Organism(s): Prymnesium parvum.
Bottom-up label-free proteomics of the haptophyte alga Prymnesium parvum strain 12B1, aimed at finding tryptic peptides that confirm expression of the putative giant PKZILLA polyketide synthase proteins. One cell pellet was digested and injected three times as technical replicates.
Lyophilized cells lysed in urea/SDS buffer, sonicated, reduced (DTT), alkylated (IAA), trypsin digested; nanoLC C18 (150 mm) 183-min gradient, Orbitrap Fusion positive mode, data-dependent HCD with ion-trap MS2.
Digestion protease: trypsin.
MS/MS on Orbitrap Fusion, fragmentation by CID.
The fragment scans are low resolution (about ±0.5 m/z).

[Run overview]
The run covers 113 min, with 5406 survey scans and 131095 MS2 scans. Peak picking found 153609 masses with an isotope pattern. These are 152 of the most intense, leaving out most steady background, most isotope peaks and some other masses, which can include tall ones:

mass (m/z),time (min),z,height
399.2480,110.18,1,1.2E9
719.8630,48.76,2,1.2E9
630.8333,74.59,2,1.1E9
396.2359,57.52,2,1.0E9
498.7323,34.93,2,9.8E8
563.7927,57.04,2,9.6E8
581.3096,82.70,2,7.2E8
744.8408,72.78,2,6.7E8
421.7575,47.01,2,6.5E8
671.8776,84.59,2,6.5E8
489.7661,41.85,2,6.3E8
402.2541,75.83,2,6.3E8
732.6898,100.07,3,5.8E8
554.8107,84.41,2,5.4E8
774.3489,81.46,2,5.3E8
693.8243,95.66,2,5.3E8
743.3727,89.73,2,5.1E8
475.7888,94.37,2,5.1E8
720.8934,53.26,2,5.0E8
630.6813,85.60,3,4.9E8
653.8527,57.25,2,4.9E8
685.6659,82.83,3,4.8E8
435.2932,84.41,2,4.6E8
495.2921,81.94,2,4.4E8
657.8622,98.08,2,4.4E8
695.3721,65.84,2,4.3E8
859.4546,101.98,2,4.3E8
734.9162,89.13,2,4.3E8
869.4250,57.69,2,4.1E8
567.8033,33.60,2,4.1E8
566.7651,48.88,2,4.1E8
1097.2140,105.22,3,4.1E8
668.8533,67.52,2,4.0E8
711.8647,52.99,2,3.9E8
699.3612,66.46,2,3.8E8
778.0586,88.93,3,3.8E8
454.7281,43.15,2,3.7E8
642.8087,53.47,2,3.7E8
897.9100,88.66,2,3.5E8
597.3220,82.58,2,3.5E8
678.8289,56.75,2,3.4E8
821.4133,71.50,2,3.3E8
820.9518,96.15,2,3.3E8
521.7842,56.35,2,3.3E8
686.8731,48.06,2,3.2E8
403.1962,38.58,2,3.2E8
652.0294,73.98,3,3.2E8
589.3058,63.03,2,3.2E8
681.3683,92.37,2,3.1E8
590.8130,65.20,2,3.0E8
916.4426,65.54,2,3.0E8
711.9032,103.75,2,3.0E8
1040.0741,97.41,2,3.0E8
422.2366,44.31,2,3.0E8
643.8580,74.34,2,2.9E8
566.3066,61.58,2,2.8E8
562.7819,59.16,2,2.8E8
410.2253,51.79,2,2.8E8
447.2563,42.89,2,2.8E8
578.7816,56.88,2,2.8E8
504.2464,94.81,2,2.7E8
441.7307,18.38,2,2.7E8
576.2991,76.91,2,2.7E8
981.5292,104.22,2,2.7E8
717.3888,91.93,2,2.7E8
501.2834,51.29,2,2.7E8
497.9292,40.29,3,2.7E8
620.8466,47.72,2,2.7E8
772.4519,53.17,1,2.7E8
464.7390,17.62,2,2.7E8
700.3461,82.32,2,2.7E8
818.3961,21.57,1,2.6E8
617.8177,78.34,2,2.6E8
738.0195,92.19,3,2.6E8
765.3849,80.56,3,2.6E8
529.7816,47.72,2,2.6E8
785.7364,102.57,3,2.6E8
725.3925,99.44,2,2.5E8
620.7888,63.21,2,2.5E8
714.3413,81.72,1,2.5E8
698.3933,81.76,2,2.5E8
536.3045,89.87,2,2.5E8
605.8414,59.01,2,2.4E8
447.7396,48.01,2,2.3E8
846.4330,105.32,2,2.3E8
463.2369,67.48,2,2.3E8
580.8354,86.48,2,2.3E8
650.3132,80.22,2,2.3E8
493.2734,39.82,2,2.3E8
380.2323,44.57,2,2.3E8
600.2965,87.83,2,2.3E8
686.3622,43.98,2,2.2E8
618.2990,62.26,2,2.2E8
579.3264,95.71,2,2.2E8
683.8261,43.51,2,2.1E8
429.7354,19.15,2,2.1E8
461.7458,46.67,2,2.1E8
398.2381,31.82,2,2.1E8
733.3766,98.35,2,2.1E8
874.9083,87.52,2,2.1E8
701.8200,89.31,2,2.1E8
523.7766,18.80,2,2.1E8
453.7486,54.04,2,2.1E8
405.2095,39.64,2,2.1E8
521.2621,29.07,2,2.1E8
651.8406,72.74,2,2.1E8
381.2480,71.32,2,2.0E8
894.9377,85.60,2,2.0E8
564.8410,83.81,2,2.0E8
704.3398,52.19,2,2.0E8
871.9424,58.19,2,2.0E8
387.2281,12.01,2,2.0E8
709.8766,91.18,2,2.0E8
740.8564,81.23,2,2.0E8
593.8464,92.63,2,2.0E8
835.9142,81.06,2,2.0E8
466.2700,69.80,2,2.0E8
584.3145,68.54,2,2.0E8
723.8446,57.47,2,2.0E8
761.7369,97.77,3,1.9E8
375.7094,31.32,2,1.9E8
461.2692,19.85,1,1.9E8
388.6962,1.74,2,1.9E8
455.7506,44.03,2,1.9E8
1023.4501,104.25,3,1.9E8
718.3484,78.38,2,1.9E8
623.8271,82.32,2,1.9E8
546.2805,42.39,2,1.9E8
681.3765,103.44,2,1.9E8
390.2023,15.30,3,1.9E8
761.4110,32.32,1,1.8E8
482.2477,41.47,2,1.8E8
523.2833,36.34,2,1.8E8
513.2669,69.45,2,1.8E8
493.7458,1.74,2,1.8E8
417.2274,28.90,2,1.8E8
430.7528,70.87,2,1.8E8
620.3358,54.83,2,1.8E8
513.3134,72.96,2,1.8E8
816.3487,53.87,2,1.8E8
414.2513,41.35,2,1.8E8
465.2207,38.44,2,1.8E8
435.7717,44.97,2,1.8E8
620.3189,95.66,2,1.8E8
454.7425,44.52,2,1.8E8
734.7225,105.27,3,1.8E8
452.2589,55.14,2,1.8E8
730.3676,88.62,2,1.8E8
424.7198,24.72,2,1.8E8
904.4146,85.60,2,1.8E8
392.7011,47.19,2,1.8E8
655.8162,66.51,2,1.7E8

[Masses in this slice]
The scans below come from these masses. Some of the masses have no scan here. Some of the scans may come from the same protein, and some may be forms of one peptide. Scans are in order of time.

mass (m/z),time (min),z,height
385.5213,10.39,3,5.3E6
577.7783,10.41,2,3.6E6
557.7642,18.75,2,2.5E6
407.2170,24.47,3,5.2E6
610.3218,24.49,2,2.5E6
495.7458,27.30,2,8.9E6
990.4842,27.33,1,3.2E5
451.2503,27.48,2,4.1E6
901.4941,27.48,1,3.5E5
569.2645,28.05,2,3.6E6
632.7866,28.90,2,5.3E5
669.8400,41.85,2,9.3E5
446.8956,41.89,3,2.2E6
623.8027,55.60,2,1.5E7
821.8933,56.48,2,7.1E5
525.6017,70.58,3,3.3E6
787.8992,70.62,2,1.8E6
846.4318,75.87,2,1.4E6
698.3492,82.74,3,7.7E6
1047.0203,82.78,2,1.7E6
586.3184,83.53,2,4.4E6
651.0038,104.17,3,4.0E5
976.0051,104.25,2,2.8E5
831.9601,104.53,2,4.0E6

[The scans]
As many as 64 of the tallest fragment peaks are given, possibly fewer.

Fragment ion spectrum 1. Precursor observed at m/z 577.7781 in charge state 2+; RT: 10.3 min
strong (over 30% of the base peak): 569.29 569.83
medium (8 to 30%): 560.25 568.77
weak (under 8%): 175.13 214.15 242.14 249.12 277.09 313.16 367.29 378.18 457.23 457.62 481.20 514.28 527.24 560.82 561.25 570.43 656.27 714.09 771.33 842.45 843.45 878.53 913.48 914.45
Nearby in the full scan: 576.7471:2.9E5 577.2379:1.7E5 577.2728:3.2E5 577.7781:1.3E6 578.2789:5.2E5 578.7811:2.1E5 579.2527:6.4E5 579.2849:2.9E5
Peptide: QIAADETNHR [near certain, 99%]
Fragment matches: {"175.13": "y1", "527.24": "y4", "656.27": "y5", "771.33": "y6", "842.45": "y7", "913.48": "y8", "242.14": "b2", "313.16": "b3", "481.20": "b5-H2O", "214.15": "a2", "568.77": "precursor-H2O^2", "914.45": "y8 isotope"}

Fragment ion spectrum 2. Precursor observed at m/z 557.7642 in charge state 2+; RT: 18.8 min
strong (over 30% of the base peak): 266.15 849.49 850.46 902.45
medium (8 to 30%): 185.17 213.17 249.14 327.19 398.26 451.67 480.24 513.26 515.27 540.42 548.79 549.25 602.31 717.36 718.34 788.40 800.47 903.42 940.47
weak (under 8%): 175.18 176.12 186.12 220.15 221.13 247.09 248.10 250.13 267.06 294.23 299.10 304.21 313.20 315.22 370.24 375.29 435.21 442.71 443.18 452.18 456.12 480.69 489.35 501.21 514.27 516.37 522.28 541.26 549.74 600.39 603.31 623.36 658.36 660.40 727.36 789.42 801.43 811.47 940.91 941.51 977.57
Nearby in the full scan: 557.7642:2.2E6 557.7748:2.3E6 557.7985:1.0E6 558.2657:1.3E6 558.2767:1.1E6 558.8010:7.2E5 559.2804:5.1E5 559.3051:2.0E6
Peptide: HQPETFAER [near certain, 99%]
Fragment matches: {"175.18": "y1", "304.21": "y2", "375.29": "y3", "522.28": "y4", "623.36": "y5", "849.49": "y7", "977.57": "y8", "489.35": "y8^2", "266.15": "b2", "811.47": "b7", "940.47": "b8", "480.24": "y8-H2O^2", "248.10": "b2-H2O", "249.14": "b2-NH3", "548.79": "precursor-H2O^2", "850.46": "y7 isotope"}

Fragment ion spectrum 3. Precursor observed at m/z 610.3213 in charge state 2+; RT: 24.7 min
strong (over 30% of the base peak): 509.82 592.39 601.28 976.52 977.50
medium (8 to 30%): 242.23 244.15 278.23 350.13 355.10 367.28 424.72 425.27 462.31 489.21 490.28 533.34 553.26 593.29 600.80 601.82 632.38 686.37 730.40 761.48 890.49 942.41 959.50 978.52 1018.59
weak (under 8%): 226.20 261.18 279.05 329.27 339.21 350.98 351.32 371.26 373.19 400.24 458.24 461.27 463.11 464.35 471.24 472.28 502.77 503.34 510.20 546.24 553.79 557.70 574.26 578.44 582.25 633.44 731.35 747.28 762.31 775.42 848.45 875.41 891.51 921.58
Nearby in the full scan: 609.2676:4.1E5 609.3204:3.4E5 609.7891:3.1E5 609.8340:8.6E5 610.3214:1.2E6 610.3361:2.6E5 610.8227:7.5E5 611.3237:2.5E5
Peptide: NSPSSHPLGVPK [very likely, 95%]
Fragment matches: {"244.15": "y2", "400.24": "y4", "921.58": "y9", "461.27": "y9^2", "1018.59": "y10", "509.82": "y10^2", "553.26": "y11^2", "976.52": "b10", "226.20": "y2-H2O", "730.40": "y7-NH3", "959.50": "b10-NH3", "582.25": "a6", "601.28": "precursor-H2O^2", "731.35": "y7-NH3 isotope"}

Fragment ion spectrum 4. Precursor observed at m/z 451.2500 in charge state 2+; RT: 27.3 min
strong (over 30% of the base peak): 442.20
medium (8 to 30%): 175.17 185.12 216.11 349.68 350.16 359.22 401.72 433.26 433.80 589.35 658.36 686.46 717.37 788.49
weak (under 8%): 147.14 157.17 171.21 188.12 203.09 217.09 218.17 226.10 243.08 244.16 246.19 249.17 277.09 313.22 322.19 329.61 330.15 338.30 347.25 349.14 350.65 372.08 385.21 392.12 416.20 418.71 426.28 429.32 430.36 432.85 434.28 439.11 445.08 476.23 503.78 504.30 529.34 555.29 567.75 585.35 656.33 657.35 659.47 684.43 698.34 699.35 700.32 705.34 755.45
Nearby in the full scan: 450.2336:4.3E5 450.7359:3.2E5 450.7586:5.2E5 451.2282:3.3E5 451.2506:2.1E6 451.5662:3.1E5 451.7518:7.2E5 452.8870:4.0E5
Peptide: IAQLEEAK [near certain, 99%]
Fragment matches: {"147.14": "y1", "218.17": "y2", "347.25": "y3", "476.23": "y4", "589.35": "y5", "717.37": "y6", "359.22": "y6^2", "788.49": "y7", "185.12": "b2", "313.22": "b3", "426.28": "b4", "555.29": "b5", "684.43": "b6", "755.45": "b7", "330.15": "y3-NH3", "350.16": "y6-H2O^2", "157.17": "a2", "656.33": "a6", "442.20": "precursor-H2O^2"}

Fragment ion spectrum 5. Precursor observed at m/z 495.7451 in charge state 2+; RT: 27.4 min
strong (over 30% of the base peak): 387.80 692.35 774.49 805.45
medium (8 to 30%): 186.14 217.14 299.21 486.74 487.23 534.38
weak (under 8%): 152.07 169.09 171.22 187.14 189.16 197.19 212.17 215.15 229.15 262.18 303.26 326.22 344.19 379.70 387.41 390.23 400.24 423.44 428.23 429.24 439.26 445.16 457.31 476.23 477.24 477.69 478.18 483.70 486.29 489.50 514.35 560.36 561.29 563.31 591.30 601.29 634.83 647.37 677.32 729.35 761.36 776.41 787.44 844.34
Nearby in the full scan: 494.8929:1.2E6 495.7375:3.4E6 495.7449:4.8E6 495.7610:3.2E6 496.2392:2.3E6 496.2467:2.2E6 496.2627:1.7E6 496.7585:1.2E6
Peptide: TDPNPYVGK [near certain, 98%]
Fragment matches: {"563.31": "y5", "774.49": "y7", "387.80": "y7^2", "217.14": "b2", "186.14": "y2-H2O", "189.16": "a2", "400.24": "a4", "486.74": "precursor-H2O^2"}

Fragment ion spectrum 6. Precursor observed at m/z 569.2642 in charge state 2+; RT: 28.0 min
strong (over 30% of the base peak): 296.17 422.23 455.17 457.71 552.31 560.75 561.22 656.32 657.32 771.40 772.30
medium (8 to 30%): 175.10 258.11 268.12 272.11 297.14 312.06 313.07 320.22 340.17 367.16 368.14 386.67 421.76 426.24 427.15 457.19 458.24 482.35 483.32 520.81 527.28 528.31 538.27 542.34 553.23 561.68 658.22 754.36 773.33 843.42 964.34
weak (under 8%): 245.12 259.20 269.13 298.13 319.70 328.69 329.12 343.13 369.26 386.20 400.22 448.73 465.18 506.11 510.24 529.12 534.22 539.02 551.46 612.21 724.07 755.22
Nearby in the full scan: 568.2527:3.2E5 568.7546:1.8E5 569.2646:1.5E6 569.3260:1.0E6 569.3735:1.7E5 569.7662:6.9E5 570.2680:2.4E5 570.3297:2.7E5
Relative to scan 1, this peptide measures about 17.03 Da lighter. The peaks in common include that scan's y1, y4, y5 and y6. Shifted by that mass: that scan's b3 to 296.17.
Peptide: [Gln->pyro-Glu]-QIAADETNHR [near certain, 99%]
Fragment matches: {"175.10": "y1", "312.06": "y2", "426.24": "y3", "527.28": "y4", "656.32": "y5", "328.69": "y5^2", "771.40": "y6", "386.20": "y6^2", "421.76": "y7^2", "457.71": "y8^2", "296.17": "b3", "367.16": "b4", "510.24": "y4-NH3", "319.70": "y5-H2O^2", "754.36": "y6-NH3", "465.18": "b5-NH3", "268.12": "a3", "482.35": "b5 or b9^2", "560.75": "precursor-H2O^2", "561.22": "precursor-NH3^2"}

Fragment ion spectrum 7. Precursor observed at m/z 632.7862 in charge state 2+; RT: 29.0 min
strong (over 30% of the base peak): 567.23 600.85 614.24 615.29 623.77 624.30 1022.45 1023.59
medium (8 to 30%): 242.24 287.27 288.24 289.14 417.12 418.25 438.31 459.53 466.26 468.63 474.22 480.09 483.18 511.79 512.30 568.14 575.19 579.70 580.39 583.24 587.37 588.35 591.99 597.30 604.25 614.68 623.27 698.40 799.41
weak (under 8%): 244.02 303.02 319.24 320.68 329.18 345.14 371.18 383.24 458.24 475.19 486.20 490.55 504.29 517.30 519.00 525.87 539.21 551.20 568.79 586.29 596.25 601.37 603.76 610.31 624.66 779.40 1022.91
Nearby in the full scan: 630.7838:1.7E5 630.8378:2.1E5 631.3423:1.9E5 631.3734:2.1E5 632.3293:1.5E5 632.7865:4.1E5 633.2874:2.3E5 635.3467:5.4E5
Peptide: DVNHTFASM[Oxidation]AR [near certain, 99%]
Fragment matches: {"480.09": "y4", "551.20": "y5", "698.40": "y6", "799.41": "y7", "525.87": "y9^2", "329.18": "b3", "466.26": "b4", "567.23": "b5", "438.31": "a4", "539.21": "a5", "623.77": "precursor-H2O^2", "568.14": "b5 isotope"}

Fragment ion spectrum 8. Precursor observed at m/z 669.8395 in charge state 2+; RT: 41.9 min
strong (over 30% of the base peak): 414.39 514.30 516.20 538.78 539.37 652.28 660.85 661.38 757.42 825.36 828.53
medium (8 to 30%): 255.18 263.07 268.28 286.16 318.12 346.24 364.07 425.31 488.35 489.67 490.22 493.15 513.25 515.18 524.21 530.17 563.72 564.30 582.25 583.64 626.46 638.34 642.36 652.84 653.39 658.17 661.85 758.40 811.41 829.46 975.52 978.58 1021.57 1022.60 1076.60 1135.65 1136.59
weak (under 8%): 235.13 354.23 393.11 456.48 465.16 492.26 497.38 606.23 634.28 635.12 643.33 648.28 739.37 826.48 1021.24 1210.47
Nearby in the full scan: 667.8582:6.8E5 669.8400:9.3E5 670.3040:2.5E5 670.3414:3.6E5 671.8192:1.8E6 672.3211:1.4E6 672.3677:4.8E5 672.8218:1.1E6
Peptide: FDTFASRPVNGK [near certain, 99%]
Fragment matches: {"318.12": "y3", "514.30": "y5", "757.42": "y7", "828.53": "y8", "975.52": "y9", "488.35": "y9^2", "1076.60": "y10", "538.78": "y10^2", "263.07": "b2", "364.07": "b3", "582.25": "b5", "825.36": "b7", "1021.57": "b9", "1135.65": "b10", "497.38": "y5-NH3", "739.37": "y7-H2O", "811.41": "y8-NH3", "346.24": "b3-H2O", "493.15": "b4-H2O", "564.30": "b5-H2O", "235.13": "a2", "660.85": "precursor-H2O^2", "515.18": "y5 isotope", "758.40": "y7 isotope", "826.48": "b7 isotope", "829.46": "y8 isotope", "1022.60": "b9 isotope", "1136.59": "b10 isotope"}

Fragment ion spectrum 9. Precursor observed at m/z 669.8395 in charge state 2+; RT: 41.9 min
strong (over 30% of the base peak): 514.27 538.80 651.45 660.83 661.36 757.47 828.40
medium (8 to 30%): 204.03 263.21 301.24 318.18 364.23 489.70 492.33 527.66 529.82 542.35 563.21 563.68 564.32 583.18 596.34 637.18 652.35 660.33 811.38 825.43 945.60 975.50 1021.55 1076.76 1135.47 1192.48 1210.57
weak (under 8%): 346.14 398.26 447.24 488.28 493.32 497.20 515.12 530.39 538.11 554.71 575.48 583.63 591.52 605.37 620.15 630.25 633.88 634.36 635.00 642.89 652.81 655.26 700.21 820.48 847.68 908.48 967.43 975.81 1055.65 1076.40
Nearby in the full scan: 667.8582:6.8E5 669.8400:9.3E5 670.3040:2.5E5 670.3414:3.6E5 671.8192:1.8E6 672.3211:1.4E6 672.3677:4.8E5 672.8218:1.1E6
The same precursor as scan 8 and at about the same time. The peaks in common include scan 8's y3, y5, y7, y8, y9, y9^2, y10 and y10^2.
Peptide: FDTFASRPVNGK [near certain, 99%]
Fragment matches: {"204.03": "y2", "318.18": "y3", "514.27": "y5", "757.47": "y7", "828.40": "y8", "975.50": "y9", "488.28": "y9^2", "1076.76": "y10", "538.80": "y10^2", "596.34": "y11^2", "263.21": "b2", "364.23": "b3", "825.43": "b7", "1021.55": "b9", "1135.47": "b10", "1192.48": "b11", "301.24": "y3-NH3", "497.20": "y5-NH3", "811.38": "y8-NH3", "529.82": "y10-H2O^2", "346.14": "b3-H2O", "660.83": "precursor-H2O^2", "515.12": "y5 isotope"}

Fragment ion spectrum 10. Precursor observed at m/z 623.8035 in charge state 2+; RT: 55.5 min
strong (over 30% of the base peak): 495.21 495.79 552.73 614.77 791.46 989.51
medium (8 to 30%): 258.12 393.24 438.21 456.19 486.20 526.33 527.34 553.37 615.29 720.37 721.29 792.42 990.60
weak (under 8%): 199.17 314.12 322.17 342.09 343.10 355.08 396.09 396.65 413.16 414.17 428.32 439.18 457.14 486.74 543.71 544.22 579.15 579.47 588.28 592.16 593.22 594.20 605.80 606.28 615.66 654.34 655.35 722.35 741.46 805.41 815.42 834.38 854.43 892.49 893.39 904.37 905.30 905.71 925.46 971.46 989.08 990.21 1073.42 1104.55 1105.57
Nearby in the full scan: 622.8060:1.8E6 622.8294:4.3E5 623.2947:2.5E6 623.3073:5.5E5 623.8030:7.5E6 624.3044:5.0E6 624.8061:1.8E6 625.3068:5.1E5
Peptide: AADPTPDSVAFR [near certain, 99%]
Fragment matches: {"322.17": "y2", "393.24": "y3", "791.46": "y7", "892.49": "y8", "989.51": "y9", "495.21": "y9^2", "1104.55": "y10", "552.73": "y10^2", "588.28": "y11^2", "258.12": "b3", "456.19": "b5", "553.37": "b6", "854.43": "b9", "925.46": "b10", "486.20": "y9-H2O^2", "438.21": "b5-H2O", "428.32": "a5", "614.77": "precursor-H2O^2", "439.18": "b5-H2O isotope", "457.14": "b5 isotope", "792.42": "y7 isotope", "893.39": "y8 isotope", "1105.57": "y10 isotope"}

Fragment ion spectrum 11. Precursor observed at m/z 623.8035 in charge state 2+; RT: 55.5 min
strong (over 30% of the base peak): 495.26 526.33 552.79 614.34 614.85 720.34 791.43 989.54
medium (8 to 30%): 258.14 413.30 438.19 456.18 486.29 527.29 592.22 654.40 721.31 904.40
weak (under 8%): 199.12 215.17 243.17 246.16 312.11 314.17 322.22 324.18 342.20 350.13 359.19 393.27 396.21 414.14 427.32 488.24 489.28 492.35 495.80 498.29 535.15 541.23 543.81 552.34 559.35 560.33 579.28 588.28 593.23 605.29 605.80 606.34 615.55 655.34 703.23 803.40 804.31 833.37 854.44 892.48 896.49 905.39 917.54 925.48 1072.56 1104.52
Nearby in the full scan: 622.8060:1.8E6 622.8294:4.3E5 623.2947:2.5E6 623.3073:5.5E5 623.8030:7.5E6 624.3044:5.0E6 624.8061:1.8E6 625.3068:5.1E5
The same precursor as scan 10 and at about the same time. Recurring here: that scan's y3, y7, y8, y9, y9^2, y10, y10^2 and y11^2.
Peptide: AADPTPDSVAFR [near certain, 99%]
Fragment matches: {"322.22": "y2", "393.27": "y3", "492.35": "y4", "791.43": "y7", "396.21": "y7^2", "892.48": "y8", "989.54": "y9", "495.26": "y9^2", "1104.52": "y10", "552.79": "y10^2", "588.28": "y11^2", "258.14": "b3", "456.18": "b5", "854.44": "b9", "925.48": "b10", "1072.56": "b11", "486.29": "y9-H2O^2", "438.19": "b5-H2O", "614.85": "precursor-H2O^2"}

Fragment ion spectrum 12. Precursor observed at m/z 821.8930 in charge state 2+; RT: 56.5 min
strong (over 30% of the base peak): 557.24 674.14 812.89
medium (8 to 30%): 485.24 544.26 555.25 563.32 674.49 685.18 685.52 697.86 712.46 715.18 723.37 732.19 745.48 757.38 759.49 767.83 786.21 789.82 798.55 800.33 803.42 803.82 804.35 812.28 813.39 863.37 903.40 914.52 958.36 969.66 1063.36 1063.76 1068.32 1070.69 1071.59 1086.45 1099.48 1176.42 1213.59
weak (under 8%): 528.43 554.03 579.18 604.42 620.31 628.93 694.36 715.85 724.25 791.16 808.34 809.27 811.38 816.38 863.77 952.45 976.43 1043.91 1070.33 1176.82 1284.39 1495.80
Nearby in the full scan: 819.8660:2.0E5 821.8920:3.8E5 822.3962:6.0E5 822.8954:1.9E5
Peptide: WTAANGGAGGDGAPTLAR [very likely, 85%]
Fragment matches: {"557.24": "y5", "800.33": "y8", "914.52": "y10", "1099.48": "y13", "1213.59": "y14", "544.26": "b5", "786.21": "b9", "958.36": "b11", "1086.45": "b13", "1068.32": "b13-H2O", "812.89": "precursor-H2O^2"}

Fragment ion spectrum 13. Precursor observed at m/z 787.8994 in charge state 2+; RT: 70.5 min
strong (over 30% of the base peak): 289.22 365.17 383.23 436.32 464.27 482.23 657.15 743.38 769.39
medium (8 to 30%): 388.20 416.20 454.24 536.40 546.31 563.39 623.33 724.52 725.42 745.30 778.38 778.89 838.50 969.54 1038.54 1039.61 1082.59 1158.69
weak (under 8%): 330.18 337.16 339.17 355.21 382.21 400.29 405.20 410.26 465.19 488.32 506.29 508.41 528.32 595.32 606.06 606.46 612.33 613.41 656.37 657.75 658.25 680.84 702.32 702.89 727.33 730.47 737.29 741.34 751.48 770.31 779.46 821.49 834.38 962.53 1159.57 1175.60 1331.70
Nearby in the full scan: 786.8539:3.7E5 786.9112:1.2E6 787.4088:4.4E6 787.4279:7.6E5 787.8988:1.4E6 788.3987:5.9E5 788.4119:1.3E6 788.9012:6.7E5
Peptide: DVDYLMNPVQRPK [near certain, 99%]
Fragment matches: {"400.29": "y3", "528.32": "y4", "724.52": "y6", "838.50": "y7", "969.54": "y8", "1082.59": "y9", "623.33": "y10^2", "680.84": "y11^2", "730.47": "y12^2", "330.18": "b3", "606.46": "b5", "737.29": "b6", "1175.60": "b10", "1331.70": "b11", "382.21": "y3-H2O", "383.23": "y3-NH3", "821.49": "y7-NH3", "834.38": "b7-NH3", "1158.69": "b10-NH3", "778.89": "precursor-H2O^2", "725.42": "y6 isotope", "1159.57": "b10-NH3 isotope"}

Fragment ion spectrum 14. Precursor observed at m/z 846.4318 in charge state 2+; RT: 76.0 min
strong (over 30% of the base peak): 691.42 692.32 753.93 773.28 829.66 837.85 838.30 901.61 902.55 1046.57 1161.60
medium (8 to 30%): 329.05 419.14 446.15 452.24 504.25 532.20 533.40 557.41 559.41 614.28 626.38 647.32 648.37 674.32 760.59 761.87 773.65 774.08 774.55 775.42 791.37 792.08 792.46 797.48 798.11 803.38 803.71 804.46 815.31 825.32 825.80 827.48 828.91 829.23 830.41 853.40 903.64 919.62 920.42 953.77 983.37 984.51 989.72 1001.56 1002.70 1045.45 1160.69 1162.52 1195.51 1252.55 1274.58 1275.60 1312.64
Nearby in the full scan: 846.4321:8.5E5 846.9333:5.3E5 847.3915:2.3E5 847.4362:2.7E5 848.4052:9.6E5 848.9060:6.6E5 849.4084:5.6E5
Peptide: VATM[Oxidation]LDGSPLPAAAYAK [near certain, 99%]
Fragment matches: {"452.24": "y4", "691.42": "y7", "804.46": "y8", "901.61": "y9", "1045.45": "y11", "1160.69": "y12", "419.14": "b4", "532.20": "b5", "647.32": "b6", "791.37": "b8", "1001.56": "b10", "674.32": "y7-NH3", "773.28": "b8-H2O", "504.25": "a5", "837.85": "precursor-H2O^2", "838.30": "precursor-NH3^2"}

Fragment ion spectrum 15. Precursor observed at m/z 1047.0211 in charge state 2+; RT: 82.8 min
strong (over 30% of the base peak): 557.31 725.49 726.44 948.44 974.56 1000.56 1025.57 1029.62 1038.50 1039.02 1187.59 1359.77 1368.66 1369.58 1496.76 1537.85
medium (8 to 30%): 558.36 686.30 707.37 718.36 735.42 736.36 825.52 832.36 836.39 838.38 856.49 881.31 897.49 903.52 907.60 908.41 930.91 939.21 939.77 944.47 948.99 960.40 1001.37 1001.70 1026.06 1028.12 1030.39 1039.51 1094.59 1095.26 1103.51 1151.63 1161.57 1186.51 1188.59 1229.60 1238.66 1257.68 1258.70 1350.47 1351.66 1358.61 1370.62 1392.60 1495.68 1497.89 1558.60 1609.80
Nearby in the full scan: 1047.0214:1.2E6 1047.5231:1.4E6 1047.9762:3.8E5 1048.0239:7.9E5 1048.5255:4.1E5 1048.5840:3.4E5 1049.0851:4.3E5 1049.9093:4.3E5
Peptide: TPGTQLHTAWGSMPAPEIAK [very likely, 90%]
Fragment matches: {"557.31": "y5", "725.49": "y7", "856.49": "y8", "1000.56": "y10", "1186.51": "y11", "1257.68": "y12", "1358.61": "y13", "1495.68": "y14", "948.44": "y18^2", "735.42": "b7", "836.39": "b8", "907.60": "b9", "1368.66": "b13", "718.36": "b7-NH3", "1351.66": "b13-NH3", "707.37": "a7", "1038.50": "precursor-H2O^2", "558.36": "y5 isotope", "1001.37": "y10 isotope"}

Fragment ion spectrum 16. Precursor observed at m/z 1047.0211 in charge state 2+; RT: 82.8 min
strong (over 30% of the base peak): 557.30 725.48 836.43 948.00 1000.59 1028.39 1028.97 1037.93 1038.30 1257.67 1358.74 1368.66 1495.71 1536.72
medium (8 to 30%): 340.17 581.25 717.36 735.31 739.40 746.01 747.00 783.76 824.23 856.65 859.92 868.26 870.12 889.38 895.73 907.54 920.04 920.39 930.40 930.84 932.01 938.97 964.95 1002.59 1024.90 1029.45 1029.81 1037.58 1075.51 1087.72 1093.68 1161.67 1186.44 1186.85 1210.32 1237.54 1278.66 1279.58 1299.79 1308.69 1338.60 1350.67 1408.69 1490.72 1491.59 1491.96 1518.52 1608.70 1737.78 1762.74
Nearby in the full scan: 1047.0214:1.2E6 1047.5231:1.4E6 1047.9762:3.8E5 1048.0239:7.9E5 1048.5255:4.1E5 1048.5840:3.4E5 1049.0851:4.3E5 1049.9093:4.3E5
The same precursor as scan 15 and at about the same time. Recurring here: that scan's b13, y5, y7, y10, y12, y13, y14 and y18^2.
Peptide: TPGTQLHTAWGSMPAPEIAK [near certain, 99%]
Fragment matches: {"557.30": "y5", "725.48": "y7", "1000.59": "y10", "1257.67": "y12", "1358.74": "y13", "1495.71": "y14", "948.00": "y18^2", "735.31": "b7", "836.43": "b8", "907.54": "b9", "1093.68": "b10", "1237.54": "b12", "1368.66": "b13", "1536.72": "b15", "1762.74": "b17", "340.17": "b4-NH3", "581.25": "b6-NH3", "717.36": "b7-H2O", "1075.51": "b10-H2O", "1350.67": "b13-H2O", "1038.30": "precursor-H2O^2"}

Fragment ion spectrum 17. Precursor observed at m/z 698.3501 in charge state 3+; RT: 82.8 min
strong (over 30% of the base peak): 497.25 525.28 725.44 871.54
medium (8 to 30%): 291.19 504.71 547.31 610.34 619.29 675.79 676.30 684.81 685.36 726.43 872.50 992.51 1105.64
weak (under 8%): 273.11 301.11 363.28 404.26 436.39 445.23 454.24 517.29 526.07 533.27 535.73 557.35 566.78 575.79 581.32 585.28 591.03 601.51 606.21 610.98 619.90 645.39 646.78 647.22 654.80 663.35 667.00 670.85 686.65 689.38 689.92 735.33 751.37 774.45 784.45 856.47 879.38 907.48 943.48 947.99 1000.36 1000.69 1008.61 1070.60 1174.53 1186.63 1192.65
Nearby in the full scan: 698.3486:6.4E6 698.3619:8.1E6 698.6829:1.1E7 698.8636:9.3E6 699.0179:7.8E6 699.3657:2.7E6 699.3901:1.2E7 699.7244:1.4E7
Same neutral mass as scan 15, in a different charge state and at about the same time. Shared peaks include that scan's b7, b9, y5, y7, y8, y10, y11 and y18^2.
Peptide: TPGTQLHTAWGSMPAPEIAK [very likely, 90%]
Fragment matches: {"557.35": "y5", "725.44": "y7", "856.47": "y8", "943.48": "y9", "1000.69": "y10", "1186.63": "y11", "947.99": "y18^2", "735.33": "b7", "907.48": "b9", "547.31": "b10^2", "575.79": "b11^2", "619.29": "b12^2", "684.81": "b13^2", "581.32": "b6-NH3", "675.79": "b13-H2O^2", "610.34": "y6-H2O or b12-H2O^2", "726.43": "y7 isotope"}

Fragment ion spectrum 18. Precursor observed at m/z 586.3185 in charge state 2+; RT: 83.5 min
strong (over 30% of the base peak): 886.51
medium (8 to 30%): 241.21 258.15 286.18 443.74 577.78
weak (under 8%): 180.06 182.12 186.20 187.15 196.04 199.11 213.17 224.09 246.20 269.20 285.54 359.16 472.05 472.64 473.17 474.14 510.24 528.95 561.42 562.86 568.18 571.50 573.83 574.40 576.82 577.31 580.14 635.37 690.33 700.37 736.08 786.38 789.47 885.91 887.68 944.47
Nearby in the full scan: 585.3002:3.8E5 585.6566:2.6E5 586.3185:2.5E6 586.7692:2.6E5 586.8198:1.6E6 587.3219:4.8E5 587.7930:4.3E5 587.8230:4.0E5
Peptide: WVPVESLDVK [near certain, 99%]
Fragment matches: {"246.20": "y2", "886.51": "y8", "443.74": "y8^2", "286.18": "b2", "258.15": "a2", "577.31": "precursor-H2O^2", "887.68": "y8 isotope"}

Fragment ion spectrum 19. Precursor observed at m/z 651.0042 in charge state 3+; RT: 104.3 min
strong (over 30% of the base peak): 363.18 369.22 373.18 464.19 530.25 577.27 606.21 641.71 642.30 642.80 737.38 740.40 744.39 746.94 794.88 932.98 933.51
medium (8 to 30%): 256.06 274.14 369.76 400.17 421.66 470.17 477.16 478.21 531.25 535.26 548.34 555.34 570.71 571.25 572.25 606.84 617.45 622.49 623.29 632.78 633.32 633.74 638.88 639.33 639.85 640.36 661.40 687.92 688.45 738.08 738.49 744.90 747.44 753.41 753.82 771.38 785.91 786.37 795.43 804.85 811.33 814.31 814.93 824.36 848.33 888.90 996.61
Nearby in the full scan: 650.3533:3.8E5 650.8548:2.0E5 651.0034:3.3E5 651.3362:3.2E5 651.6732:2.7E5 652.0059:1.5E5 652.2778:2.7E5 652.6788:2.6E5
Peptide: AALSGTAAQALGGAAYLTGMR [near certain, 99%]
Fragment matches: {"363.18": "y3", "464.19": "y4", "577.27": "y5", "740.40": "y6", "811.33": "y7", "996.61": "y10", "555.34": "y11^2", "804.85": "y17^2", "848.33": "y18^2", "256.06": "b3", "400.17": "b5", "771.38": "b9", "421.66": "b10^2", "535.26": "b13^2", "570.71": "b14^2", "606.21": "b15^2", "687.92": "b16^2", "744.39": "b17^2", "794.88": "b18^2", "888.90": "b20^2", "824.36": "b10-H2O", "785.91": "b18-H2O^2"}

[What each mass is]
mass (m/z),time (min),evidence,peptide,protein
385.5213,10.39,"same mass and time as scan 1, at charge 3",QIAADETNHR,Alternative oxidase (A0AB34IJH2)
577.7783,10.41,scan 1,QIAADETNHR,Alternative oxidase (A0AB34IJH2)
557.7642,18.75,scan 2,HQPETFAER,Alternative oxidase (A0AB34IJH2)
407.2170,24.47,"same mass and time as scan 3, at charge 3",NSPSSHPLGVPK,Alternative oxidase (A0AB34IJH2)
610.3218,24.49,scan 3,NSPSSHPLGVPK,Alternative oxidase (A0AB34IJH2)
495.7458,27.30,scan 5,TDPNPYVGK,Alternative oxidase (A0AB34IJH2)
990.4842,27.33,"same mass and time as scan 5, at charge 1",TDPNPYVGK,Alternative oxidase (A0AB34IJH2)
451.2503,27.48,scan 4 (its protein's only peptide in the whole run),IAQLEEAK,Nitroreductase domain-containing protein (A0AB34IHF8) (rests on one peptide)
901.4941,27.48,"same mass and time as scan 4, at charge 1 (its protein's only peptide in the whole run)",IAQLEEAK,Nitroreductase domain-containing protein (A0AB34IHF8) (rests on one peptide)
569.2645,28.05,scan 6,[Gln->pyro-Glu]-QIAADETNHR,Alternative oxidase (A0AB34IJH2)
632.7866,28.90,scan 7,DVNHTFASM[Oxidation]AR,Alternative oxidase (A0AB34IJH2)
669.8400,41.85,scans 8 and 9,FDTFASRPVNGK,O-acyltransferase WSD1 C-terminal domain-containing protein (A0AB34J182)
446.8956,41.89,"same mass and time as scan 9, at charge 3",FDTFASRPVNGK,O-acyltransferase WSD1 C-terminal domain-containing protein (A0AB34J182)
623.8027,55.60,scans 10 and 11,AADPTPDSVAFR,Alternative oxidase (A0AB34IJH2)
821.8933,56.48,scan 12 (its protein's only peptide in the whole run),WTAANGGAGGDGAPTLAR,Uncharacterized protein (A0AB34IGJ3) (rests on one peptide)
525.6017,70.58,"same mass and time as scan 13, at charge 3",DVDYLMNPVQRPK,Alternative oxidase (A0AB34IJH2)
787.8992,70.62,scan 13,DVDYLMNPVQRPK,Alternative oxidase (A0AB34IJH2)
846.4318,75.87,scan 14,VATM[Oxidation]LDGSPLPAAAYAK,O-acyltransferase WSD1 C-terminal domain-containing protein (A0AB34J182)
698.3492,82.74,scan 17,TPGTQLHTAWGSMPAPEIAK,Alternative oxidase (A0AB34IJH2)
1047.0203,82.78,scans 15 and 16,TPGTQLHTAWGSMPAPEIAK,Alternative oxidase (A0AB34IJH2)
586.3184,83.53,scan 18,WVPVESLDVK,O-acyltransferase WSD1 C-terminal domain-containing protein (A0AB34J182)
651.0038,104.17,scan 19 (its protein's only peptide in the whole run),AALSGTAAQALGGAAYLTGMR,Uncharacterized protein (A0AB34J090) (rests on one peptide)
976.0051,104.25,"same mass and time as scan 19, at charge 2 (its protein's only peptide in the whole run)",AALSGTAAQALGGAAYLTGMR,Uncharacterized protein (A0AB34J090) (rests on one peptide)
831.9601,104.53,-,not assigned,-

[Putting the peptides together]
- Scans 1, 2, 3, 5, 6, 7, 10, 11, 13, 15, 16 and 17: 8 peptides of Alternative oxidase (AB1Y20_011788, A0AB34IJH2). These scans cover residues 40-51, 86-94, 115-126, 237-256, 273-302 and 323-335 of its 339 residues.
- Scans 8, 9, 14 and 18: 3 peptides of O-acyltransferase WSD1 C-terminal domain-containing protein (AB1Y20_006916, A0AB34J182). These scans cover residues 54-75 and 145-161 of its 440 residues.